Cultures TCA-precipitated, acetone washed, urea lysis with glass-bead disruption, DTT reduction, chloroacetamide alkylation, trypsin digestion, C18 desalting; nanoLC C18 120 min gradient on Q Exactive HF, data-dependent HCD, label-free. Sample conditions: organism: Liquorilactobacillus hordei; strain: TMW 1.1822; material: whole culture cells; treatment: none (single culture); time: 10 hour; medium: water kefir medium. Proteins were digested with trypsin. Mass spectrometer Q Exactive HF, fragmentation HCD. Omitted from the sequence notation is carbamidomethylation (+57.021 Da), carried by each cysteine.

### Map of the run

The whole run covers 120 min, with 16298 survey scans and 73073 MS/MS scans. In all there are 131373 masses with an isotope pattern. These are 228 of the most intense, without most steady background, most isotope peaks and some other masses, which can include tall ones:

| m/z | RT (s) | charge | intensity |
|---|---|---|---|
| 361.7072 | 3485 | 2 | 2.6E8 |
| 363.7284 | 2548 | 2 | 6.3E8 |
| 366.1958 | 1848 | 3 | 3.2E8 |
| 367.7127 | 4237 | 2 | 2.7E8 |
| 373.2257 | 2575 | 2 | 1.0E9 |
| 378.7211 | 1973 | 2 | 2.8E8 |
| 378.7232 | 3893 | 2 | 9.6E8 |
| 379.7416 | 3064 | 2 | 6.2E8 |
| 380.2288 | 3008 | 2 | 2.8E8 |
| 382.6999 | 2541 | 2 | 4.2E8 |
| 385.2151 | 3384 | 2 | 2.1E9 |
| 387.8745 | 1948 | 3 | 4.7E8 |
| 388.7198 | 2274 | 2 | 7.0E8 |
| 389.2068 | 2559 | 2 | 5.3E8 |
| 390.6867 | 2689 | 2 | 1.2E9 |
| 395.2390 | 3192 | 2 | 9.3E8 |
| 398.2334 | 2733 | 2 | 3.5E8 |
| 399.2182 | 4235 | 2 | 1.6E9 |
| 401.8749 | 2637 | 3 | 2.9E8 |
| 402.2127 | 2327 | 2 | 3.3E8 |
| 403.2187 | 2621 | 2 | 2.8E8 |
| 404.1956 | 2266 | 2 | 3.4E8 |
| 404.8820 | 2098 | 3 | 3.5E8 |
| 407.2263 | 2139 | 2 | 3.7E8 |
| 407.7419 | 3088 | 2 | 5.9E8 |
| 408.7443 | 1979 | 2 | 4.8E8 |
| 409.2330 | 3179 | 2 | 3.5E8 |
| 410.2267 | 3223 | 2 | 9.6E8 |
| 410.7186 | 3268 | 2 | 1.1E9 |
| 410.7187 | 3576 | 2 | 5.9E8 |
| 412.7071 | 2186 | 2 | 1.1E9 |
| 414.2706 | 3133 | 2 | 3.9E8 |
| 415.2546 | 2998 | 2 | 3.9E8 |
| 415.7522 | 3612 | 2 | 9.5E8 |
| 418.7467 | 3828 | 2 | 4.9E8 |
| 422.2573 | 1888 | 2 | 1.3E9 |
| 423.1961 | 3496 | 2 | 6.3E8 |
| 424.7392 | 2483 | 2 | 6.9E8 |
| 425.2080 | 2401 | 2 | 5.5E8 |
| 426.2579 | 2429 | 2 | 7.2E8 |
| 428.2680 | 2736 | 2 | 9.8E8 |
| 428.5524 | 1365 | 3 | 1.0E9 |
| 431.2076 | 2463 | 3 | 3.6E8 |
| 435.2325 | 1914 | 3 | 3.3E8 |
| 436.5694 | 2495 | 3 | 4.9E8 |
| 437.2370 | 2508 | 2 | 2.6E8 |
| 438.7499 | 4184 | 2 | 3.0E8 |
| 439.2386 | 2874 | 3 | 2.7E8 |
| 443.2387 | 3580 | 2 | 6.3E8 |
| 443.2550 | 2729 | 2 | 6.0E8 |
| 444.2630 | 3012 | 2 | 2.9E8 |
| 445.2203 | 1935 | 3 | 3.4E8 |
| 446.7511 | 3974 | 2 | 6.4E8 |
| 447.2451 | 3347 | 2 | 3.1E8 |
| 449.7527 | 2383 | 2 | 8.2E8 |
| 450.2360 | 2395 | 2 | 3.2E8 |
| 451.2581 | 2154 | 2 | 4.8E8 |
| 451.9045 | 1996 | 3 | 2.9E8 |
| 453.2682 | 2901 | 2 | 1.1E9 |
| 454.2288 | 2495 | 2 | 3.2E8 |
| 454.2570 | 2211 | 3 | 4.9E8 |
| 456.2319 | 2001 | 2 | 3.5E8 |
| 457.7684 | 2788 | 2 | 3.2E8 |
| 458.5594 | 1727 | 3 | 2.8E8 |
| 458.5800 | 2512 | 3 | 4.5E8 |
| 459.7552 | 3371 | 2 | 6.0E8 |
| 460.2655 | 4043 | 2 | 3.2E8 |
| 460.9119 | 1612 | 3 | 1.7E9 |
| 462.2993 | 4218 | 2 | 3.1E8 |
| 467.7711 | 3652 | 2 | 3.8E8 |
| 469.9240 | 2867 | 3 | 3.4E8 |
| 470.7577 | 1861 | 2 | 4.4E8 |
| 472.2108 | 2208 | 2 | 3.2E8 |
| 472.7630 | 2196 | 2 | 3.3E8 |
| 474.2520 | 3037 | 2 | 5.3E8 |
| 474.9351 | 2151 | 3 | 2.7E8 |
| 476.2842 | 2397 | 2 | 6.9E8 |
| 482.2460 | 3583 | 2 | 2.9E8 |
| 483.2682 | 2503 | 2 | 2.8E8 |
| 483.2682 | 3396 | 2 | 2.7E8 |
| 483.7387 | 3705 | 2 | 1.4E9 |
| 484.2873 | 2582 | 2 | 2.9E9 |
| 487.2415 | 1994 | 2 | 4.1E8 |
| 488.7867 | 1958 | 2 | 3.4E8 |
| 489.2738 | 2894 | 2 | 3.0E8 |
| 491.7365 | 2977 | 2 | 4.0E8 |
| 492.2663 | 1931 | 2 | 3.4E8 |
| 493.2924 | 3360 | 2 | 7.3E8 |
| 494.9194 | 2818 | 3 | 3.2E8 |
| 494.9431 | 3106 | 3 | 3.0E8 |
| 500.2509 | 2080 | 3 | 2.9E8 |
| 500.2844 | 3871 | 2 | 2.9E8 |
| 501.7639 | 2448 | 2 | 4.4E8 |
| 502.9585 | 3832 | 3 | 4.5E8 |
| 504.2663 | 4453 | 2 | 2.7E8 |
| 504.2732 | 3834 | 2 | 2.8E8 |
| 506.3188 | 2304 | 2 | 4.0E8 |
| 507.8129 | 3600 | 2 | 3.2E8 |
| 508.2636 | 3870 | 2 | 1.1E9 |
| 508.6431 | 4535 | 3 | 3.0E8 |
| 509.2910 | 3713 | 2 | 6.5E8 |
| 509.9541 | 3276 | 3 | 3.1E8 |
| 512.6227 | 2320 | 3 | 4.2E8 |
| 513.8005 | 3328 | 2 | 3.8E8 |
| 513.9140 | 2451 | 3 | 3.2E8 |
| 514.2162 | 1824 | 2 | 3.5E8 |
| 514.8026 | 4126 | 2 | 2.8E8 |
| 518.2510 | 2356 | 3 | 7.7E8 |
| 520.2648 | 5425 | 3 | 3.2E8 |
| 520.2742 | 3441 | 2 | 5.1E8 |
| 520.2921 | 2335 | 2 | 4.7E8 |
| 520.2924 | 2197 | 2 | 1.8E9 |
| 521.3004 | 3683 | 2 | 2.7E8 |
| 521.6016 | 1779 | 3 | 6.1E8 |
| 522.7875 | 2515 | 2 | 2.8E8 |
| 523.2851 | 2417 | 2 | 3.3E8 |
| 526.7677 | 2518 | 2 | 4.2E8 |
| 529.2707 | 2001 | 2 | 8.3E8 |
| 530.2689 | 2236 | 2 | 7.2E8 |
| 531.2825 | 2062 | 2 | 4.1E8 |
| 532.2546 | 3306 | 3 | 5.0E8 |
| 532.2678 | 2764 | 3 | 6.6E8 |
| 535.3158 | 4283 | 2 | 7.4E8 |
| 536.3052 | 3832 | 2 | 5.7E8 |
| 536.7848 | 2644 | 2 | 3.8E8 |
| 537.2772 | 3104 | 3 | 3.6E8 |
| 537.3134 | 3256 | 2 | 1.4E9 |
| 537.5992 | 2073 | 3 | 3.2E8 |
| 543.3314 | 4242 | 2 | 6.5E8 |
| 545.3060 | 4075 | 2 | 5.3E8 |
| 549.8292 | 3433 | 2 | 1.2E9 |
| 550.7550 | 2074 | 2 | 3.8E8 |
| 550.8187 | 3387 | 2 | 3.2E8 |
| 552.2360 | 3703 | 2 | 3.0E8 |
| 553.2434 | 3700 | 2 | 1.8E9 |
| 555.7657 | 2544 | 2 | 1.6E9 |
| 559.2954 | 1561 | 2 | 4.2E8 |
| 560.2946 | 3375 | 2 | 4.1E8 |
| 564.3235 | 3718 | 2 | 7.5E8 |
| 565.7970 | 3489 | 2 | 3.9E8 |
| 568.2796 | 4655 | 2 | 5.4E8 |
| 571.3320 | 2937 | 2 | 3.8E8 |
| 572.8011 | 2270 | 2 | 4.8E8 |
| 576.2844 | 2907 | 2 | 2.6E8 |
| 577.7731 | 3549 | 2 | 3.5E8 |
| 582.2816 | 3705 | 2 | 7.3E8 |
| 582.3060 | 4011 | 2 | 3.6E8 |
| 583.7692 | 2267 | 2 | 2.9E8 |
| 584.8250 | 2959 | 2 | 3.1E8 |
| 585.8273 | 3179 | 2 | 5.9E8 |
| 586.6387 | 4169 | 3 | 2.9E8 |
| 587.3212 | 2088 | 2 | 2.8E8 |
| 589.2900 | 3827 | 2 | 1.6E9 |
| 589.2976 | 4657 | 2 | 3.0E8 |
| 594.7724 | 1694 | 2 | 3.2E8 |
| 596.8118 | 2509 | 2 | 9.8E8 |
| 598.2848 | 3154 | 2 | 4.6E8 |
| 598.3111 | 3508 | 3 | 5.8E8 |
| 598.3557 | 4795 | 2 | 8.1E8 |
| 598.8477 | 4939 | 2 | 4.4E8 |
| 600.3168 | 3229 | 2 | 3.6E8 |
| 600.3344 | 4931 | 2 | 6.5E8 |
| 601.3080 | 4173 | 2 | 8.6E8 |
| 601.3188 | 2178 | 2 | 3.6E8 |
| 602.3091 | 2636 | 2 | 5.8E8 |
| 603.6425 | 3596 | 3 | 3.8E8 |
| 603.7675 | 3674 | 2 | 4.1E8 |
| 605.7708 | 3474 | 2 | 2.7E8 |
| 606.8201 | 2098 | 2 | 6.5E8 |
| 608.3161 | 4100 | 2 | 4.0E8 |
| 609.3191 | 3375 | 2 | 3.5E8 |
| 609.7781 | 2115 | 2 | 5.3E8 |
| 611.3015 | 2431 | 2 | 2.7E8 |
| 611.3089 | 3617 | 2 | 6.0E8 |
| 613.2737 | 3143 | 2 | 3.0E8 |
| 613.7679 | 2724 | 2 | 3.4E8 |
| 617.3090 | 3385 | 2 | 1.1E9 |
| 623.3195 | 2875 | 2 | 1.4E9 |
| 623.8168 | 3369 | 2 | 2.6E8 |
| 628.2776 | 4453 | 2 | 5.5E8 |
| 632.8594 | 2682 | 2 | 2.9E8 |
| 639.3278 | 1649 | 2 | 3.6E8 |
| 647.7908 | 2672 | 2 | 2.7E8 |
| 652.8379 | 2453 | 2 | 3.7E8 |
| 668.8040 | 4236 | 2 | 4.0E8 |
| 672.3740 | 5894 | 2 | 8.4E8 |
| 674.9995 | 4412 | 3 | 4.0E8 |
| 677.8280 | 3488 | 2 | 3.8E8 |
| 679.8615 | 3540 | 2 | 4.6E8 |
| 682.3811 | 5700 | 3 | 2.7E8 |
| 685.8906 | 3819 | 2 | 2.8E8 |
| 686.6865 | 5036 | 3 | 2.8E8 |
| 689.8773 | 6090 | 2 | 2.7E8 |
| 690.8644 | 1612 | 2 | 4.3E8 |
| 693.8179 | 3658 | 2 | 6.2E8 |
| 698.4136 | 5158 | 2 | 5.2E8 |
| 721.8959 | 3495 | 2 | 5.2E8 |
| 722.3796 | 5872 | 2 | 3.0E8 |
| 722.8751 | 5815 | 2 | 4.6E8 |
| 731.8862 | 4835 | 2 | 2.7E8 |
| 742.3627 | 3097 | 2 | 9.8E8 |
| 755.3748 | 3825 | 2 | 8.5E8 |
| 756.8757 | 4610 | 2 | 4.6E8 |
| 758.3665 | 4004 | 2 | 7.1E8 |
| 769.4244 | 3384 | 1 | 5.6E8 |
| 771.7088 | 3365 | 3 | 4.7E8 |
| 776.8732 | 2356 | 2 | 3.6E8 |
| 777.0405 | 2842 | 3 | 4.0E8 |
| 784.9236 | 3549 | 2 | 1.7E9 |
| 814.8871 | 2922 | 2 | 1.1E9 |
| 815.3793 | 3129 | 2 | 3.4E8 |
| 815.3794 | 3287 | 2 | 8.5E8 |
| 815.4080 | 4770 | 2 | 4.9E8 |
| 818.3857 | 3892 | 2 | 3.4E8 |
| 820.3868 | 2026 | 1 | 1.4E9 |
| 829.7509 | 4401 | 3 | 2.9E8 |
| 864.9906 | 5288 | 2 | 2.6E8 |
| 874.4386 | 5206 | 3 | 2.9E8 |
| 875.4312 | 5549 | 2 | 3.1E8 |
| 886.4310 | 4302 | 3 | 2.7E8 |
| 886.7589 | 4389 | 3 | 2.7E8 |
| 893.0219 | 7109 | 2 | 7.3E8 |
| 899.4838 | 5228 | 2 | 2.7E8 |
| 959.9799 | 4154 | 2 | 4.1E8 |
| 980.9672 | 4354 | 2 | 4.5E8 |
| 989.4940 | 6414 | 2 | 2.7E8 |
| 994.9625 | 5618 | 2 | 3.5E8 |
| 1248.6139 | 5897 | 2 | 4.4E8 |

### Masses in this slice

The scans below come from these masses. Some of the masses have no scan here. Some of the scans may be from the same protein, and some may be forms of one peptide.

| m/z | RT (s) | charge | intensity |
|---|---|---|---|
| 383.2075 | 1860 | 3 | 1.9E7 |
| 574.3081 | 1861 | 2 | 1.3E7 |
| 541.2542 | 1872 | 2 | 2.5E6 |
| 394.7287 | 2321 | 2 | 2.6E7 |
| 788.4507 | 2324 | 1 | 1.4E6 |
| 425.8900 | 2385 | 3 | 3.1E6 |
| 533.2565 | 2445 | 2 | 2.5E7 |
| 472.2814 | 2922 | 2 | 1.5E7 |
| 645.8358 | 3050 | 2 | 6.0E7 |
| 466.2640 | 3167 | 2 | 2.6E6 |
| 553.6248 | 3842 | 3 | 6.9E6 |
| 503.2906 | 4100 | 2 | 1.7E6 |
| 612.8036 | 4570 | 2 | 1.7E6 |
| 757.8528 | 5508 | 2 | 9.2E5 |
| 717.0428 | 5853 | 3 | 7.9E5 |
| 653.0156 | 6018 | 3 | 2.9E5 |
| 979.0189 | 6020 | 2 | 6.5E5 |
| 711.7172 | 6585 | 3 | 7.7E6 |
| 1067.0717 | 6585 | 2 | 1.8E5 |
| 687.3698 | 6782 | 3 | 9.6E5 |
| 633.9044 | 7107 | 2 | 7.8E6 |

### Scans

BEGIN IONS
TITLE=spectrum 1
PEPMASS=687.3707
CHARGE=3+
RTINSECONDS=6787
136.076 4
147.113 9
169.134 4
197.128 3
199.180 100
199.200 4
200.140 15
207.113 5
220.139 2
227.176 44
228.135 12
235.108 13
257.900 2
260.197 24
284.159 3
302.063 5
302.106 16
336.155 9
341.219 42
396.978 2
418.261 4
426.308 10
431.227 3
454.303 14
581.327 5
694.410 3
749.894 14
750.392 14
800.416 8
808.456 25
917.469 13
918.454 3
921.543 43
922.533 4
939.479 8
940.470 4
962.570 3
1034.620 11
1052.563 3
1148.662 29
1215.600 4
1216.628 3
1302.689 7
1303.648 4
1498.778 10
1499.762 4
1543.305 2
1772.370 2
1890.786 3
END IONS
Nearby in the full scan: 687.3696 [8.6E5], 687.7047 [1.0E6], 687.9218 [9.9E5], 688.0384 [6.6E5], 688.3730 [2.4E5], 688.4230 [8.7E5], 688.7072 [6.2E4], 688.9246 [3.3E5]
Assignments: y1 +K (147.113), y2 +I (260.197), y8 (939.479), y9 +L (1052.563), y13 (1498.778), y13^2 (749.894), y14^2 +T (800.416), y16^2 +SF (917.469), b2 +IL (227.176), a2 (199.180), int PV-28 (169.134), int PV (197.128), int SF-28 (207.113), int SF (235.108), int PVS (284.159), int SFT (336.155), imm Y (136.076), y13^2 isotope (750.392)
Likeliest peptide: ILSFTPVSYLSSFDKDIK, 90%
Likely interfering peptide: LLNIINLYGLTK/2 at m/z 687.92, with b3 (341.219), b4 (454.303), y5 (581.327), y6 (694.410), y7 (808.456), y8 (921.543), y9 (1034.620), y10 (1148.662)

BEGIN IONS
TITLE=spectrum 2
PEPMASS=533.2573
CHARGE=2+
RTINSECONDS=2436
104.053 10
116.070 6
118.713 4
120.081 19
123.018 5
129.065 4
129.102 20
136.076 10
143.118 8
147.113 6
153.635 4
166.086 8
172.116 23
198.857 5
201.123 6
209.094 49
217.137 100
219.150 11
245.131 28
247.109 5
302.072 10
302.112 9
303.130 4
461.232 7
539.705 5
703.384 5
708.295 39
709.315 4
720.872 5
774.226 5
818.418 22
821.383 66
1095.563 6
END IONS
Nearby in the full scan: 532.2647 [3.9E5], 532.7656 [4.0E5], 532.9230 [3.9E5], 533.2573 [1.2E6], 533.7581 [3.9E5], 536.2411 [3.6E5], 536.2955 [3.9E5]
Assignments: y1 +K (147.113), y4 +ANE (461.232), y6 +SC (708.295), y7 +I (821.383), b2 +MI (245.131), y1-18 (129.102), a2 (217.137), int IS (201.123), imm M (104.053)
Likeliest peptide: MIISCANEK, 98%

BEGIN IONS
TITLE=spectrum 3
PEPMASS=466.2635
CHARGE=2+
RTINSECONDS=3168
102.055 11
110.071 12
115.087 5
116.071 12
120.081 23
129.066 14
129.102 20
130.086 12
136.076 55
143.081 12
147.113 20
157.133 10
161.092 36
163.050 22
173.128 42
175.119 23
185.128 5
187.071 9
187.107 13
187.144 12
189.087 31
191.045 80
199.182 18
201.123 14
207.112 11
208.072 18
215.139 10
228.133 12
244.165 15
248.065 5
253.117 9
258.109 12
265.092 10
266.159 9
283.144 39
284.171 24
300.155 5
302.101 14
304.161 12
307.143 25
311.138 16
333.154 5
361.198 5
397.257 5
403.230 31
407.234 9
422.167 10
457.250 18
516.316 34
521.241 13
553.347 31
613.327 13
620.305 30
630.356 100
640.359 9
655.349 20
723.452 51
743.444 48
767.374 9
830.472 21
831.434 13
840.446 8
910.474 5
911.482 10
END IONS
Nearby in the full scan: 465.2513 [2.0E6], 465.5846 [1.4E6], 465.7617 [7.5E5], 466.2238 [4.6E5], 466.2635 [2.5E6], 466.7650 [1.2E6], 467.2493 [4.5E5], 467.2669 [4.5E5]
Assignments: y1 +R (175.119), y2 +E (304.161), y3 +V (403.230), y4 +L (516.316), y5 +N (630.356), y6 +I (743.444), y7 +S (830.472), b2 +TS (189.087), y5-17 (613.327), a2 (161.092), imm E (102.055)
Likeliest peptide: TSINLVER, 99%

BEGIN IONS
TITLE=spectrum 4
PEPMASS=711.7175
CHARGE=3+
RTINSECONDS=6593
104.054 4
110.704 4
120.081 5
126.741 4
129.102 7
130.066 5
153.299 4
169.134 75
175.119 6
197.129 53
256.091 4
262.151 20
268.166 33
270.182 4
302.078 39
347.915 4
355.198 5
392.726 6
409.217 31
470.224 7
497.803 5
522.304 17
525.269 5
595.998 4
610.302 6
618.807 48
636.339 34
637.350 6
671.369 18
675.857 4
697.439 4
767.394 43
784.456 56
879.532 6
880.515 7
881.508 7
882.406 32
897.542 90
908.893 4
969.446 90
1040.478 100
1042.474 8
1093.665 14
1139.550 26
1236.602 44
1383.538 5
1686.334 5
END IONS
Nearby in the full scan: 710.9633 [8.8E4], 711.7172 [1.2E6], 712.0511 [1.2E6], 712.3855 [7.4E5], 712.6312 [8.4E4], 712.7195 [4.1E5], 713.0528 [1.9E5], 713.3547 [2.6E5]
Assignments: y1 +R (175.119), y2 +S (262.151), y3 +F (409.217), y4 +L (522.304), y5 +N (636.339), y6 +M (767.394), y7 +D (882.406), y8 +S (969.446), y9 +A (1040.478), y10 +V (1139.550), y11 +P (1236.602), y11^2 (618.807), b6 (671.369), b7 +L (784.456), b7^2 (392.726), b8 +L (897.542), b9^2 +P (497.803), b10 +V (1093.665), y11-17^2 (610.302), b8-18 (879.532), b8-17 (880.515), int PV-28 (169.134), int PV (197.129), int PVA (268.166), int PVAS (355.198), int PVASD (470.224), imm M (104.054), imm F (120.081)
Likeliest peptide: IKDNLSLLPVASDMNLFSR, 99%

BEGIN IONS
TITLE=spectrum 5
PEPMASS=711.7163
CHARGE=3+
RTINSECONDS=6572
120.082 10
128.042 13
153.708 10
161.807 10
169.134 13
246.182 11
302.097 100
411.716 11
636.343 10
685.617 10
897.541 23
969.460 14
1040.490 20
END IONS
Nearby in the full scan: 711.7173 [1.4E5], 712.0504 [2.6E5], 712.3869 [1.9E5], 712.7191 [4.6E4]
The same precursor as scan 4 and at about the same time. The peaks in common include that scan's b8, y5, y8 and y9.
Assignments: y5 (636.343), y8 +SDM (969.460), y9 +A (1040.490), b8 (897.541), imm F (120.082)
Likeliest peptide: IKDNLSLLPVASDMNLFSR, 60%

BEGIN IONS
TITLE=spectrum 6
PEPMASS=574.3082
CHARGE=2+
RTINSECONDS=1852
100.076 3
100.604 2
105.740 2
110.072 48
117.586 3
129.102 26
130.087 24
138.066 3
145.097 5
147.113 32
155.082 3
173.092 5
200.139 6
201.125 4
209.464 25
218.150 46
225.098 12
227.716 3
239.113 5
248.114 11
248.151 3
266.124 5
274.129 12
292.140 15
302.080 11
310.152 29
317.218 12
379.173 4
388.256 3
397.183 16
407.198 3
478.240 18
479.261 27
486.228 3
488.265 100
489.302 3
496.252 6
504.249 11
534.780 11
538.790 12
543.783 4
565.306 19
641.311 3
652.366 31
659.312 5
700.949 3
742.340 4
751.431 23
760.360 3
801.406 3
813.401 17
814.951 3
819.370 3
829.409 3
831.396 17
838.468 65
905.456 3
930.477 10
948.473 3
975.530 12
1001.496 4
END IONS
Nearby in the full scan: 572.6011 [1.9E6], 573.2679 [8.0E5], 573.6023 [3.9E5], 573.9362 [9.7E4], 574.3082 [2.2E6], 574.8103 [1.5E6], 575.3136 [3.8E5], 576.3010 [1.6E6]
Assignments: y1 +K (147.113), y2 +A (218.150), y3 +V (317.218), y4 +A (388.256), y5 +T (489.302), y6 +Y (652.366), y7 +V (751.431), y8 +S (838.468), y9 +H (975.530), y9^2 (488.265), y10^2 +T (538.790), b2 +AT (173.092), b3 +H (310.152), b4 +S (397.183), b5 +V (496.252), b6 +Y (659.312), b7 +T (760.360), b8 +A (831.396), b9 +V (930.477), b10 +A (1001.496), y1-18 (129.102), y1-17 (130.087), y2-18 (200.139), y2-17 (201.125), y9-18^2 (479.261), b2-18 (155.082), b3-18 (292.140), b4-18 (379.173), b5-18 (478.240), b6-18 (641.311), b8-18^2 (407.198), a2 (145.097), precursor-18^2 (565.306), int HS (225.098), int TH (239.113), imm H (110.072)
Likeliest peptide: ATHSVYTAVAK, 99%

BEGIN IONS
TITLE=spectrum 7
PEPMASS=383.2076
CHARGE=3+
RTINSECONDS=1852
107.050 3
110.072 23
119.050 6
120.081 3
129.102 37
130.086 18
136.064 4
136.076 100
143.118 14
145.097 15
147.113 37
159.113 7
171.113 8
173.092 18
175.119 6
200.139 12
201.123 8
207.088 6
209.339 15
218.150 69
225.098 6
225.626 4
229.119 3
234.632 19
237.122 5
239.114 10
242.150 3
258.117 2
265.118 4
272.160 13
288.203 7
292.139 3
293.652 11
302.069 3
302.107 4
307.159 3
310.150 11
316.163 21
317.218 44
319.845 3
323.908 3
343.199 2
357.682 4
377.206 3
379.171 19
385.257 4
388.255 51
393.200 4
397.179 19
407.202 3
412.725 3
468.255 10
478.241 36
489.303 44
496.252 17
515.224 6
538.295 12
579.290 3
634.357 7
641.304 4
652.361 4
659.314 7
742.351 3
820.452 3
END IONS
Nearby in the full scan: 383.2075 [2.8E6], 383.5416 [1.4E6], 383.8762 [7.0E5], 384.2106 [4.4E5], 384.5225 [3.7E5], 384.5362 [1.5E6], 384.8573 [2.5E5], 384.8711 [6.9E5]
Same neutral mass as scan 6, at another charge and at about the same time. Shared peaks include that scan's b5, b6, y1, y2, y3, y4, y5 and y6.
Assignments: y1 +K (147.113), y2 +A (218.150), y3 +V (317.218), y3^2 (159.113), y4 +A (388.255), y5 +T (489.303), y6 +Y (652.361), b2 +AT (173.092), b3 +H (310.150), b4 +S (397.179), b5 +V (496.252), b6 +Y (659.314), y1-18 (129.102), y1-17 (130.086), y2-18 (200.139), y2-17 (201.123), y6-18 (634.357), y8-18 (820.452), b3-18 (292.139), b4-18 (379.171), b5-18 (478.241), b6-18 (641.304), b7-18 (742.351), b8-18^2 (407.202), a2 (145.097), a5 (468.255), precursor-18^3 (377.206), int AV-28 (143.118), int AV (171.113), int HS-18 (207.088), int HS (225.098), int YT-28 (237.122), int TH (239.114), int AVA (242.150), int YT (265.118), int TAV (272.160), int TAVA (343.199), imm H (110.072), imm Y (136.076)
Likeliest peptide: ATHSVYTAVAK, 99%

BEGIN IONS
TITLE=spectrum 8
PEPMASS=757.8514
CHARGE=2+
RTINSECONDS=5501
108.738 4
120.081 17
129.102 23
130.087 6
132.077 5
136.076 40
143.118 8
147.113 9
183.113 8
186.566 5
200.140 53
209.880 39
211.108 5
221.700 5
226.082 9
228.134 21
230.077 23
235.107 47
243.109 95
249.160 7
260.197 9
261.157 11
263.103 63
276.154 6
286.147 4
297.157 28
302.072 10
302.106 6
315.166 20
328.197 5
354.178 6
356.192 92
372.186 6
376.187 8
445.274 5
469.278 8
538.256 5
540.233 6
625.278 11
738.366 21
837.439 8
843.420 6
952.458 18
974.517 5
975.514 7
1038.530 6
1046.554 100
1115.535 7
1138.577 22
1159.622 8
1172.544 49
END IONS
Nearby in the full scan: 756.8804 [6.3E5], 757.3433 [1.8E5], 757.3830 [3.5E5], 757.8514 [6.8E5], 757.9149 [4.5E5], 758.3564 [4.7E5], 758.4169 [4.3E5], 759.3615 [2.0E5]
Assignments: y1 +K (147.113), y2 +E (276.154), y4 +FD (538.256), y5 +S (625.278), y6 +L (738.366), y7 +V (837.439), y8 +D (952.458), y9 +Y (1115.535), y10 +G (1172.544), b3 +GDG (230.077), y1-18 (129.102), y1-17 (130.087), int GLG (228.134), imm F (120.081), imm Y (136.076)
Likeliest peptide: GDGLGYDVLSFDEK, 99%

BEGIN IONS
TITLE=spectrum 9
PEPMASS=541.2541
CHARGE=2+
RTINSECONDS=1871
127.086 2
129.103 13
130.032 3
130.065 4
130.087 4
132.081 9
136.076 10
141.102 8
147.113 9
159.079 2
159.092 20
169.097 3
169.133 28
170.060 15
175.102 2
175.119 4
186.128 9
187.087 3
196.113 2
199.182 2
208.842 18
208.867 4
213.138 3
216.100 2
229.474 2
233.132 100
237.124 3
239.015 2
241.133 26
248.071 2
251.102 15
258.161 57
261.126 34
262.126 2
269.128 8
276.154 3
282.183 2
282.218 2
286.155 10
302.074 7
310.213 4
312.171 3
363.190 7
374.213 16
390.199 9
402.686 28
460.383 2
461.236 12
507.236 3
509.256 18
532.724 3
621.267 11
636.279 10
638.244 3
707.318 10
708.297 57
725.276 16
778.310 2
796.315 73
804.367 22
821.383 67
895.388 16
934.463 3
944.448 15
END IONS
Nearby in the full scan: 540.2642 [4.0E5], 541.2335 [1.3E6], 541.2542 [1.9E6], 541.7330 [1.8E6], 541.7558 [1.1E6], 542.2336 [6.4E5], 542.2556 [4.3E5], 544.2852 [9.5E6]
Against scan 2, this peptide measures about 15.99 Da heavier. The peaks in common include scan 2's y1, y6 and y7. Shifted by that mass: scan 2's b2 to 261.126.
Assignments: y1 +K (147.113), y2 +E (276.154), y3 +N (390.199), y6 +SCA (708.297), y7 +I (821.383), y8 +I (934.463), b2 +M[+15.9949]I (261.126), b3 +I (374.213), b4 +S (461.236), b5 +C (621.267), y1-18 (129.103), y1-17 (130.087), y7-17 (804.367), y7-17^2 (402.686), b3-64 (310.213), a2 (233.132), precursor-64^2 (509.256), int SC (248.071)
Likeliest peptide: M[+15.9949]IISCANEK, 99%

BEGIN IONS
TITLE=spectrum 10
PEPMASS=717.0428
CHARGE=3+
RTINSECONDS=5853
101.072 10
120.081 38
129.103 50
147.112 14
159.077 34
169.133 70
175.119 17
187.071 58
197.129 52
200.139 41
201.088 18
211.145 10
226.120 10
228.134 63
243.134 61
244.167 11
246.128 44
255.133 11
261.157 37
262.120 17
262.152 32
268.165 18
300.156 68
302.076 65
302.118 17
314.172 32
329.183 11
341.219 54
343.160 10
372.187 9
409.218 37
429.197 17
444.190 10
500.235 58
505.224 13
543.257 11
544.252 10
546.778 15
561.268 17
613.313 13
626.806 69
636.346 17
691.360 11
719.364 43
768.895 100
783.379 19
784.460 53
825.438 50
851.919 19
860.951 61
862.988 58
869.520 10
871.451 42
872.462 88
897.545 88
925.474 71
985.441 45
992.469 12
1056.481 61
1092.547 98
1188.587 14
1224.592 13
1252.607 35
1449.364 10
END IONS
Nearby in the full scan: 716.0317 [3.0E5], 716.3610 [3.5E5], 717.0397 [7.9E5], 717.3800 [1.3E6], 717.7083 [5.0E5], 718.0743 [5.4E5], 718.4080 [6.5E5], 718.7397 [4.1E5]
Against scan 4, the neutral mass is about 15.98 Da heavier. The peaks in common include scan 4's b7, b8, y1, y2, y3 and y5. Shifted by that mass, divided by the ion's charge: scan 4's y6 to 783.379, y8 to 985.441, y11^2 to 626.806.
Assignments: y1 +R (175.119), y2 +S (262.152), y3 +F (409.218), y5 +NL (636.346), y6 +M[+15.9949] (783.379), y8 +SD (985.441), y9 +A (1056.481), y11 +PV (1252.607), y11^2 (626.806), b7 (784.460), b8 +L (897.545), int PVA (268.165), int DNL (343.160), imm F (120.081)
Likeliest peptide: IKDNLSLLPVASDM[+15.9949]NLFSR, 90%

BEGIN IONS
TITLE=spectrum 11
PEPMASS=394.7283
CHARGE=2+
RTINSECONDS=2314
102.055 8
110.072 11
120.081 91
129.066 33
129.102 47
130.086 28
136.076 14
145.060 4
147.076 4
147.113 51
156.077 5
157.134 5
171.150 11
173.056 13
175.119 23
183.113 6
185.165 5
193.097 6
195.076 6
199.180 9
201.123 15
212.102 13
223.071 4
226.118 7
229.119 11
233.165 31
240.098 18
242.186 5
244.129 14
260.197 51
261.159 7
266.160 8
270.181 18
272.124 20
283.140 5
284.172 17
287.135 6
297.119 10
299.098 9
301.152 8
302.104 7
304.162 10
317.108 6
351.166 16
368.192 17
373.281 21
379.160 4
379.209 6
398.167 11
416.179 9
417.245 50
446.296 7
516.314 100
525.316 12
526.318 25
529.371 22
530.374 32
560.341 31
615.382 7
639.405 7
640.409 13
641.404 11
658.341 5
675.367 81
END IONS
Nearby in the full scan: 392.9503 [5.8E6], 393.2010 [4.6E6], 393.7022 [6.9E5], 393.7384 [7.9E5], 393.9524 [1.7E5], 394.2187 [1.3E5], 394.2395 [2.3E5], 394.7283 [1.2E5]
Assignments: y1 +K (147.113), y2 +L (260.197), y4 +SV (446.296), y5 +N (560.341), y6 +D (675.367), b2 +ID (229.119), y1-18 (129.102), y1-17 (130.086), y2-18 (242.186), y6-17 (658.341), a2 (201.123), int NSV-18 (283.140), int DNS-18 (299.098), int NSV (301.152), int DNS (317.108), int DNSV (416.179)
Likeliest peptide: IDNSVLK, 99%

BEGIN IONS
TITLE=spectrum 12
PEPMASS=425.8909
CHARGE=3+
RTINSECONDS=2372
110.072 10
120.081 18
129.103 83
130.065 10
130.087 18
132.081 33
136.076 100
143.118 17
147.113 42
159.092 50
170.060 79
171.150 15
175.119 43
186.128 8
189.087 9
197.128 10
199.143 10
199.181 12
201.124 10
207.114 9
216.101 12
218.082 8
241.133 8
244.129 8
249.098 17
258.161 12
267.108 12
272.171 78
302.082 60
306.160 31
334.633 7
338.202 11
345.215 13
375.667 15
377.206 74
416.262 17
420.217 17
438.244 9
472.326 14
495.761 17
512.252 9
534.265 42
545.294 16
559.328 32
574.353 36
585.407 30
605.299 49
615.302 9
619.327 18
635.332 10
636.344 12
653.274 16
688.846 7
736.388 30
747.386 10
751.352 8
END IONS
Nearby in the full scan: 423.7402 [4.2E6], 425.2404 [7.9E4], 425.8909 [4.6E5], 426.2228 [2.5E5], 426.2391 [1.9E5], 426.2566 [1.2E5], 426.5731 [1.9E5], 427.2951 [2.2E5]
Assignments: y1 +K (147.113), y3 +TE (377.206), y5 +EL (619.327), y6 +Q (747.386), y7^2 +K (438.244), y8^2 +D (495.761), y9^2 +V (545.294), y1-18 (129.103), y1-17 (130.087), b4-17 (512.252), a2 (258.161), precursor-17^3 (420.217), imm W (159.092)
Likeliest peptide: WVDKQELTEK, 99%

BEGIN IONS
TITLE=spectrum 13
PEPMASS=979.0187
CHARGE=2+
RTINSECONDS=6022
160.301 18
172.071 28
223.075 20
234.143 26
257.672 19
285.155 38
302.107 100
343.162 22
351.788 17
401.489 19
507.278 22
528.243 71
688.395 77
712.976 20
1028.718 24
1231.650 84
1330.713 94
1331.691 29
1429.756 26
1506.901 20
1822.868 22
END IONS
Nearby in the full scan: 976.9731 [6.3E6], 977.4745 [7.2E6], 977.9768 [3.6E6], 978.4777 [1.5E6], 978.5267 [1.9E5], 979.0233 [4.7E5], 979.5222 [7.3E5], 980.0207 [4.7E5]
Assignments: y2 +SK (234.143), y7 (688.395), y12 (1231.650), y13 +V (1330.713), b2 +NG (172.071), b3 +L (285.155), b5 +NE (528.243), int NEV (343.162)
Likeliest peptide: NGLNEVVSDDLIGGNLISK, 90%

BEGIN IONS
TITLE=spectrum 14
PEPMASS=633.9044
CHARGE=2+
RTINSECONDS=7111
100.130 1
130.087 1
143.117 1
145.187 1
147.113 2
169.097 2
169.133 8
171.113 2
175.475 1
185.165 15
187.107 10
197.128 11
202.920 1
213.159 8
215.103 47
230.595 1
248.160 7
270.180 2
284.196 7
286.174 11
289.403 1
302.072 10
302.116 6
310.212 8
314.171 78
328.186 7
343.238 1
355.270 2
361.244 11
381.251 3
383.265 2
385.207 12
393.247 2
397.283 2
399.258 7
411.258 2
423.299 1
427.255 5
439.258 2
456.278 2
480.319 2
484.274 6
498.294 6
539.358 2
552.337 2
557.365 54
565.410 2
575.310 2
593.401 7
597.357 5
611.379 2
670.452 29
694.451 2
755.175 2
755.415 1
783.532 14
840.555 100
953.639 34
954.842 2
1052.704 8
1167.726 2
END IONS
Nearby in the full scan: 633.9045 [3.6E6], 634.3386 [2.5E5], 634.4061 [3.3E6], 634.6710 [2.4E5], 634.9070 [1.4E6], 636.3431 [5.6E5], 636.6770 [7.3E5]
Assignments: y1 +K (147.113), y2 +T (248.160), y3 +L (361.244), y5 +PV (557.365), y6 +L (670.452), y7 +I (783.532), y8 +G (840.555), y9 +L (953.639), y10 +V (1052.704), y11 +D (1167.726), b2 +VD (215.103), b3 +V (314.171), b4 +L (427.255), b5 +G (484.274), b6 +I (597.357), y1-17 (130.087), y3-18 (343.238), y5-18 (539.358), y7-18^2 (383.265), a2 (187.107), a3 (286.174), a4 (399.258), a5 (456.278), int LG-28 (143.117), int PV-28 (169.133), int LG (171.113), int VL-28 (185.165), int PV (197.128), int VL (213.159), int VLG (270.180), int LGI (284.196), int LPV (310.212), int DVL (328.186), int GILP (381.251), int DVLG (385.207), int LGIL (397.283), int PVLT (411.258), int ILPV (423.299)
Likeliest peptide: VDVLGILPVLTK, 99%

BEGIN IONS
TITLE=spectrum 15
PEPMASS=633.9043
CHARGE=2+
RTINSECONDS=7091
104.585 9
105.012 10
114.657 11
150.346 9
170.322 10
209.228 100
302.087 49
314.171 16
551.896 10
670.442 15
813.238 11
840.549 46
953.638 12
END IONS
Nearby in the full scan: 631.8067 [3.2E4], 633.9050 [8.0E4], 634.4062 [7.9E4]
The same precursor as scan 14 and at about the same time. Recurring here: scan 14's b3, y6, y8 and y9.
Assignments: y6 (670.442), y8 +GI (840.549), y9 +L (953.638), b3 +VDV (314.171)
Likeliest peptide: VDVLGILPVLTK, 90%

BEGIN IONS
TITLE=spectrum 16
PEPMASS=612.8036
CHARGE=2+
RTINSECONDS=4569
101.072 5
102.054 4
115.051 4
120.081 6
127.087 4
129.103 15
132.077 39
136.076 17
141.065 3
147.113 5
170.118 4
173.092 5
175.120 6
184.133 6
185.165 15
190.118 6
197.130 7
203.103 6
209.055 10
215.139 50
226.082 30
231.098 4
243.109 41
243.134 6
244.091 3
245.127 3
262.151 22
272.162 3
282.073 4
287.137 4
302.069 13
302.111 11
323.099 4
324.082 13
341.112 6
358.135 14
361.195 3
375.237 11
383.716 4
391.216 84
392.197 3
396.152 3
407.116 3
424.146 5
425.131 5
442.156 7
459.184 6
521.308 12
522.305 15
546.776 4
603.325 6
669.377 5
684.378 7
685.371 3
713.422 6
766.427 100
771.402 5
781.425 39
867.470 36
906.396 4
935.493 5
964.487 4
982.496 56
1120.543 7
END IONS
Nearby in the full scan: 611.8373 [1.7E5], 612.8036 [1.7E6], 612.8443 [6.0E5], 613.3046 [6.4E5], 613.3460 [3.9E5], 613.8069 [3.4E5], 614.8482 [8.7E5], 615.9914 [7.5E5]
Assignments: y1 +R (175.120), y2 +S (262.151), y3 +I (375.237), y4 +F (522.305), y5 +F (669.377), y6 +P (766.427), y6^2 (383.716), y7 +T (867.470), y8 +D (982.496), b2 +NQ (243.109), b3 +D (358.135), b4 +T (459.184), y2-17 (245.127), y8-18 (964.487), y9-18^2 (546.776), b2-17 (226.082), b3-17 (341.112), b4-17 (442.156), int QD (244.091), int PFF (392.197), imm Q (101.072), imm F (120.081)
Likeliest peptide: NQDTPFFISR, 99%

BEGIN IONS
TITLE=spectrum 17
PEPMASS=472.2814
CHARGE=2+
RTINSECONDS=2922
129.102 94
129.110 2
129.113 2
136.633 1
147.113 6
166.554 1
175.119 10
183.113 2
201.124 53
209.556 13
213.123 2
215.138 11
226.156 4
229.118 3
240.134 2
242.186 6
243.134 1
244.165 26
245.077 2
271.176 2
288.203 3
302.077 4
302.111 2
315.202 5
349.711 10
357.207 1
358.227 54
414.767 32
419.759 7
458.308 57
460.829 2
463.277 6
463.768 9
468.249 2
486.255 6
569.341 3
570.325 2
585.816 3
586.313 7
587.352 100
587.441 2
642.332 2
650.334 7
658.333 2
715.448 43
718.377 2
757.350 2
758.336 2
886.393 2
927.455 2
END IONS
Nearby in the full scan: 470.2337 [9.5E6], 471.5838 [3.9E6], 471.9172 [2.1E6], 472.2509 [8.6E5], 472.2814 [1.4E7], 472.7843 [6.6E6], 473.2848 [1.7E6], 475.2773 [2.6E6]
Assignments: y1 +R (175.119), y2 +I (288.203), y4 +GI (458.308), y5 +E (587.352), y6 +K (715.448), y6^2 (358.227), y7^2 +L (414.767), b2 +DL (229.118), b4 +KE (486.255), y2-17 (271.176), y5-18 (569.341), y5-17 (570.325), y6-17^2 (349.711), b4-18 (468.249), a2 (201.124), precursor-18^2 (463.277), precursor-17^2 (463.768), int LK (242.186), imm R (129.113)
Likeliest peptide: DLKEGIIR, 99%

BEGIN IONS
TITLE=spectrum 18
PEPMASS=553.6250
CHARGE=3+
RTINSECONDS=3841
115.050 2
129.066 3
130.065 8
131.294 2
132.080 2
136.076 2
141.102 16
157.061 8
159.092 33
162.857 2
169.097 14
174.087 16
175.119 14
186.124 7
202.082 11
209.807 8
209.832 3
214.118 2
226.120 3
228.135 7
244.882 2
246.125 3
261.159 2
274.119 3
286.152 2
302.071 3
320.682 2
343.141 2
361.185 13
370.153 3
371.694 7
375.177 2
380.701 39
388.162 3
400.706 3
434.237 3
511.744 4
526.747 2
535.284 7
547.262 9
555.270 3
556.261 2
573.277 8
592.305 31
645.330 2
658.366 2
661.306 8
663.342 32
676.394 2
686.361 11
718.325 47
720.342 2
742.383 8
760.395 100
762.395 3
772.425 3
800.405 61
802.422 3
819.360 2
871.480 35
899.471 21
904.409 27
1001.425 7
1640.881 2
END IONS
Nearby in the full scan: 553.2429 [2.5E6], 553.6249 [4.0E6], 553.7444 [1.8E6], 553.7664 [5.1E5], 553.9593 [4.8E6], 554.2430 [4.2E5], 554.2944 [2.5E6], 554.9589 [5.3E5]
Assignments: no assignments
Likeliest peptide: no reliable match

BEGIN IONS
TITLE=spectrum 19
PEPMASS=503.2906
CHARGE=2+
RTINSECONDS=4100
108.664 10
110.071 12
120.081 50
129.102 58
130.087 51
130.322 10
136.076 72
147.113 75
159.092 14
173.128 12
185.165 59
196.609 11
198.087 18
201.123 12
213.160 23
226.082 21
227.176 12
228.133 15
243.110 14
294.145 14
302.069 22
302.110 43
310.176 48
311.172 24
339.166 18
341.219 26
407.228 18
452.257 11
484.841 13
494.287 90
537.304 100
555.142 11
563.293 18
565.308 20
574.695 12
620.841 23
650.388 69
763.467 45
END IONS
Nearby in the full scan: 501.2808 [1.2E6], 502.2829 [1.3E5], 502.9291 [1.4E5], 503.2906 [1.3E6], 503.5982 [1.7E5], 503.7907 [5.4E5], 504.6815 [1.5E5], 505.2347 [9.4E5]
Assignments: y1 +K (147.113), y2 +Y (310.176), y4 +NL (537.304), y5 +I (650.388), y6 +I (763.467), b2 +QN (243.110), y1-18 (129.102), y1-17 (130.087), b2-17 (226.082), b3-17 (339.166), b5-18 (565.308), precursor-18^2 (494.287), int II (227.176), int NI (228.133), int NII (341.219), imm Y (136.076)
Likeliest peptide: QNIINLYK, 99%

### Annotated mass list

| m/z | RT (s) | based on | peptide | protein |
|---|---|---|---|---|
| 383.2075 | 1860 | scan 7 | ATHSVYTAVAK | ATPase (A0A3Q8CYF7) |
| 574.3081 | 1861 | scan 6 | ATHSVYTAVAK | ATPase (A0A3Q8CYF7) |
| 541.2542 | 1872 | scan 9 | M[+15.9949]IISCANEK | ATPase (A0A3Q8CYF7) |
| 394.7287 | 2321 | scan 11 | IDNSVLK | ATPase (A0A3Q8CYF7) |
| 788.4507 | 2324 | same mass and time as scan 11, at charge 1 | IDNSVLK | ATPase (A0A3Q8CYF7) |
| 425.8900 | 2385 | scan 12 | WVDKQELTEK | ATPase (A0A3Q8CYF7) |
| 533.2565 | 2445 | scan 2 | MIISCANEK | ATPase (A0A3Q8CYF7) |
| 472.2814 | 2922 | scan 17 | DLKEGIIR | ATPase (A0A3Q8CYF7) |
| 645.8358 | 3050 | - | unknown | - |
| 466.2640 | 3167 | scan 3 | TSINLVER | Uncharacterized protein (A0A3Q8C9G6) |
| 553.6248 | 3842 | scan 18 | unknown | - |
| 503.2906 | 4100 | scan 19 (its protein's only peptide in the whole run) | QNIINLYK | Transposase (A0A3Q8C9B6) (rests on one peptide) |
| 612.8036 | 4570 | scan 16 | NQDTPFFISR | Uncharacterized protein (A0A3Q8C9G6) |
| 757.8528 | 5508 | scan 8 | GDGLGYDVLSFDEK | Uncharacterized protein (A0A3Q8C9G6) |
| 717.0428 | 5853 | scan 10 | IKDNLSLLPVASDM[+15.9949]NLFSR | ATPase (A0A3Q8CYF7) |
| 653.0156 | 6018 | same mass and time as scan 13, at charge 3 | NGLNEVVSDDLIGGNLISK | Uncharacterized protein (A0A3Q8C9G6) |
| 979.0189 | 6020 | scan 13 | NGLNEVVSDDLIGGNLISK | Uncharacterized protein (A0A3Q8C9G6) |
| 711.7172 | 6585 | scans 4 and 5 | IKDNLSLLPVASDMNLFSR | ATPase (A0A3Q8CYF7) |
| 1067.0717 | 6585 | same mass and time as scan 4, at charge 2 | IKDNLSLLPVASDMNLFSR | ATPase (A0A3Q8CYF7) |
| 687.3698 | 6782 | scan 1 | ILSFTPVSYLSSFDKDIK | Uncharacterized protein (A0A3Q8C9G6) |
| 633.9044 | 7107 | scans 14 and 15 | VDVLGILPVLTK | ATPase (A0A3Q8CYF7) |

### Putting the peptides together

- Scans 1, 3, 8, 13 and 16: 5 peptides of Uncharacterized protein (BSQ49_06015, A0A3Q8C9G6, Liquorilactobacillus hordei). These scans cover residues 33-51, 231-238, 298-311, 325-334 and 376-393 of its 398 residues.
- Scans 2, 4, 6, 7, 9, 10, 11, 12, 14, 15 and 17: 7 peptides of ATPase (BSQ49_11810, A0A3Q8CYF7, Liquorilactobacillus hordei). These scans cover residues 1-9, 73-109, 184-195, 200-206 and 247-257 of its 266 residues. Scan 5 may belong here too.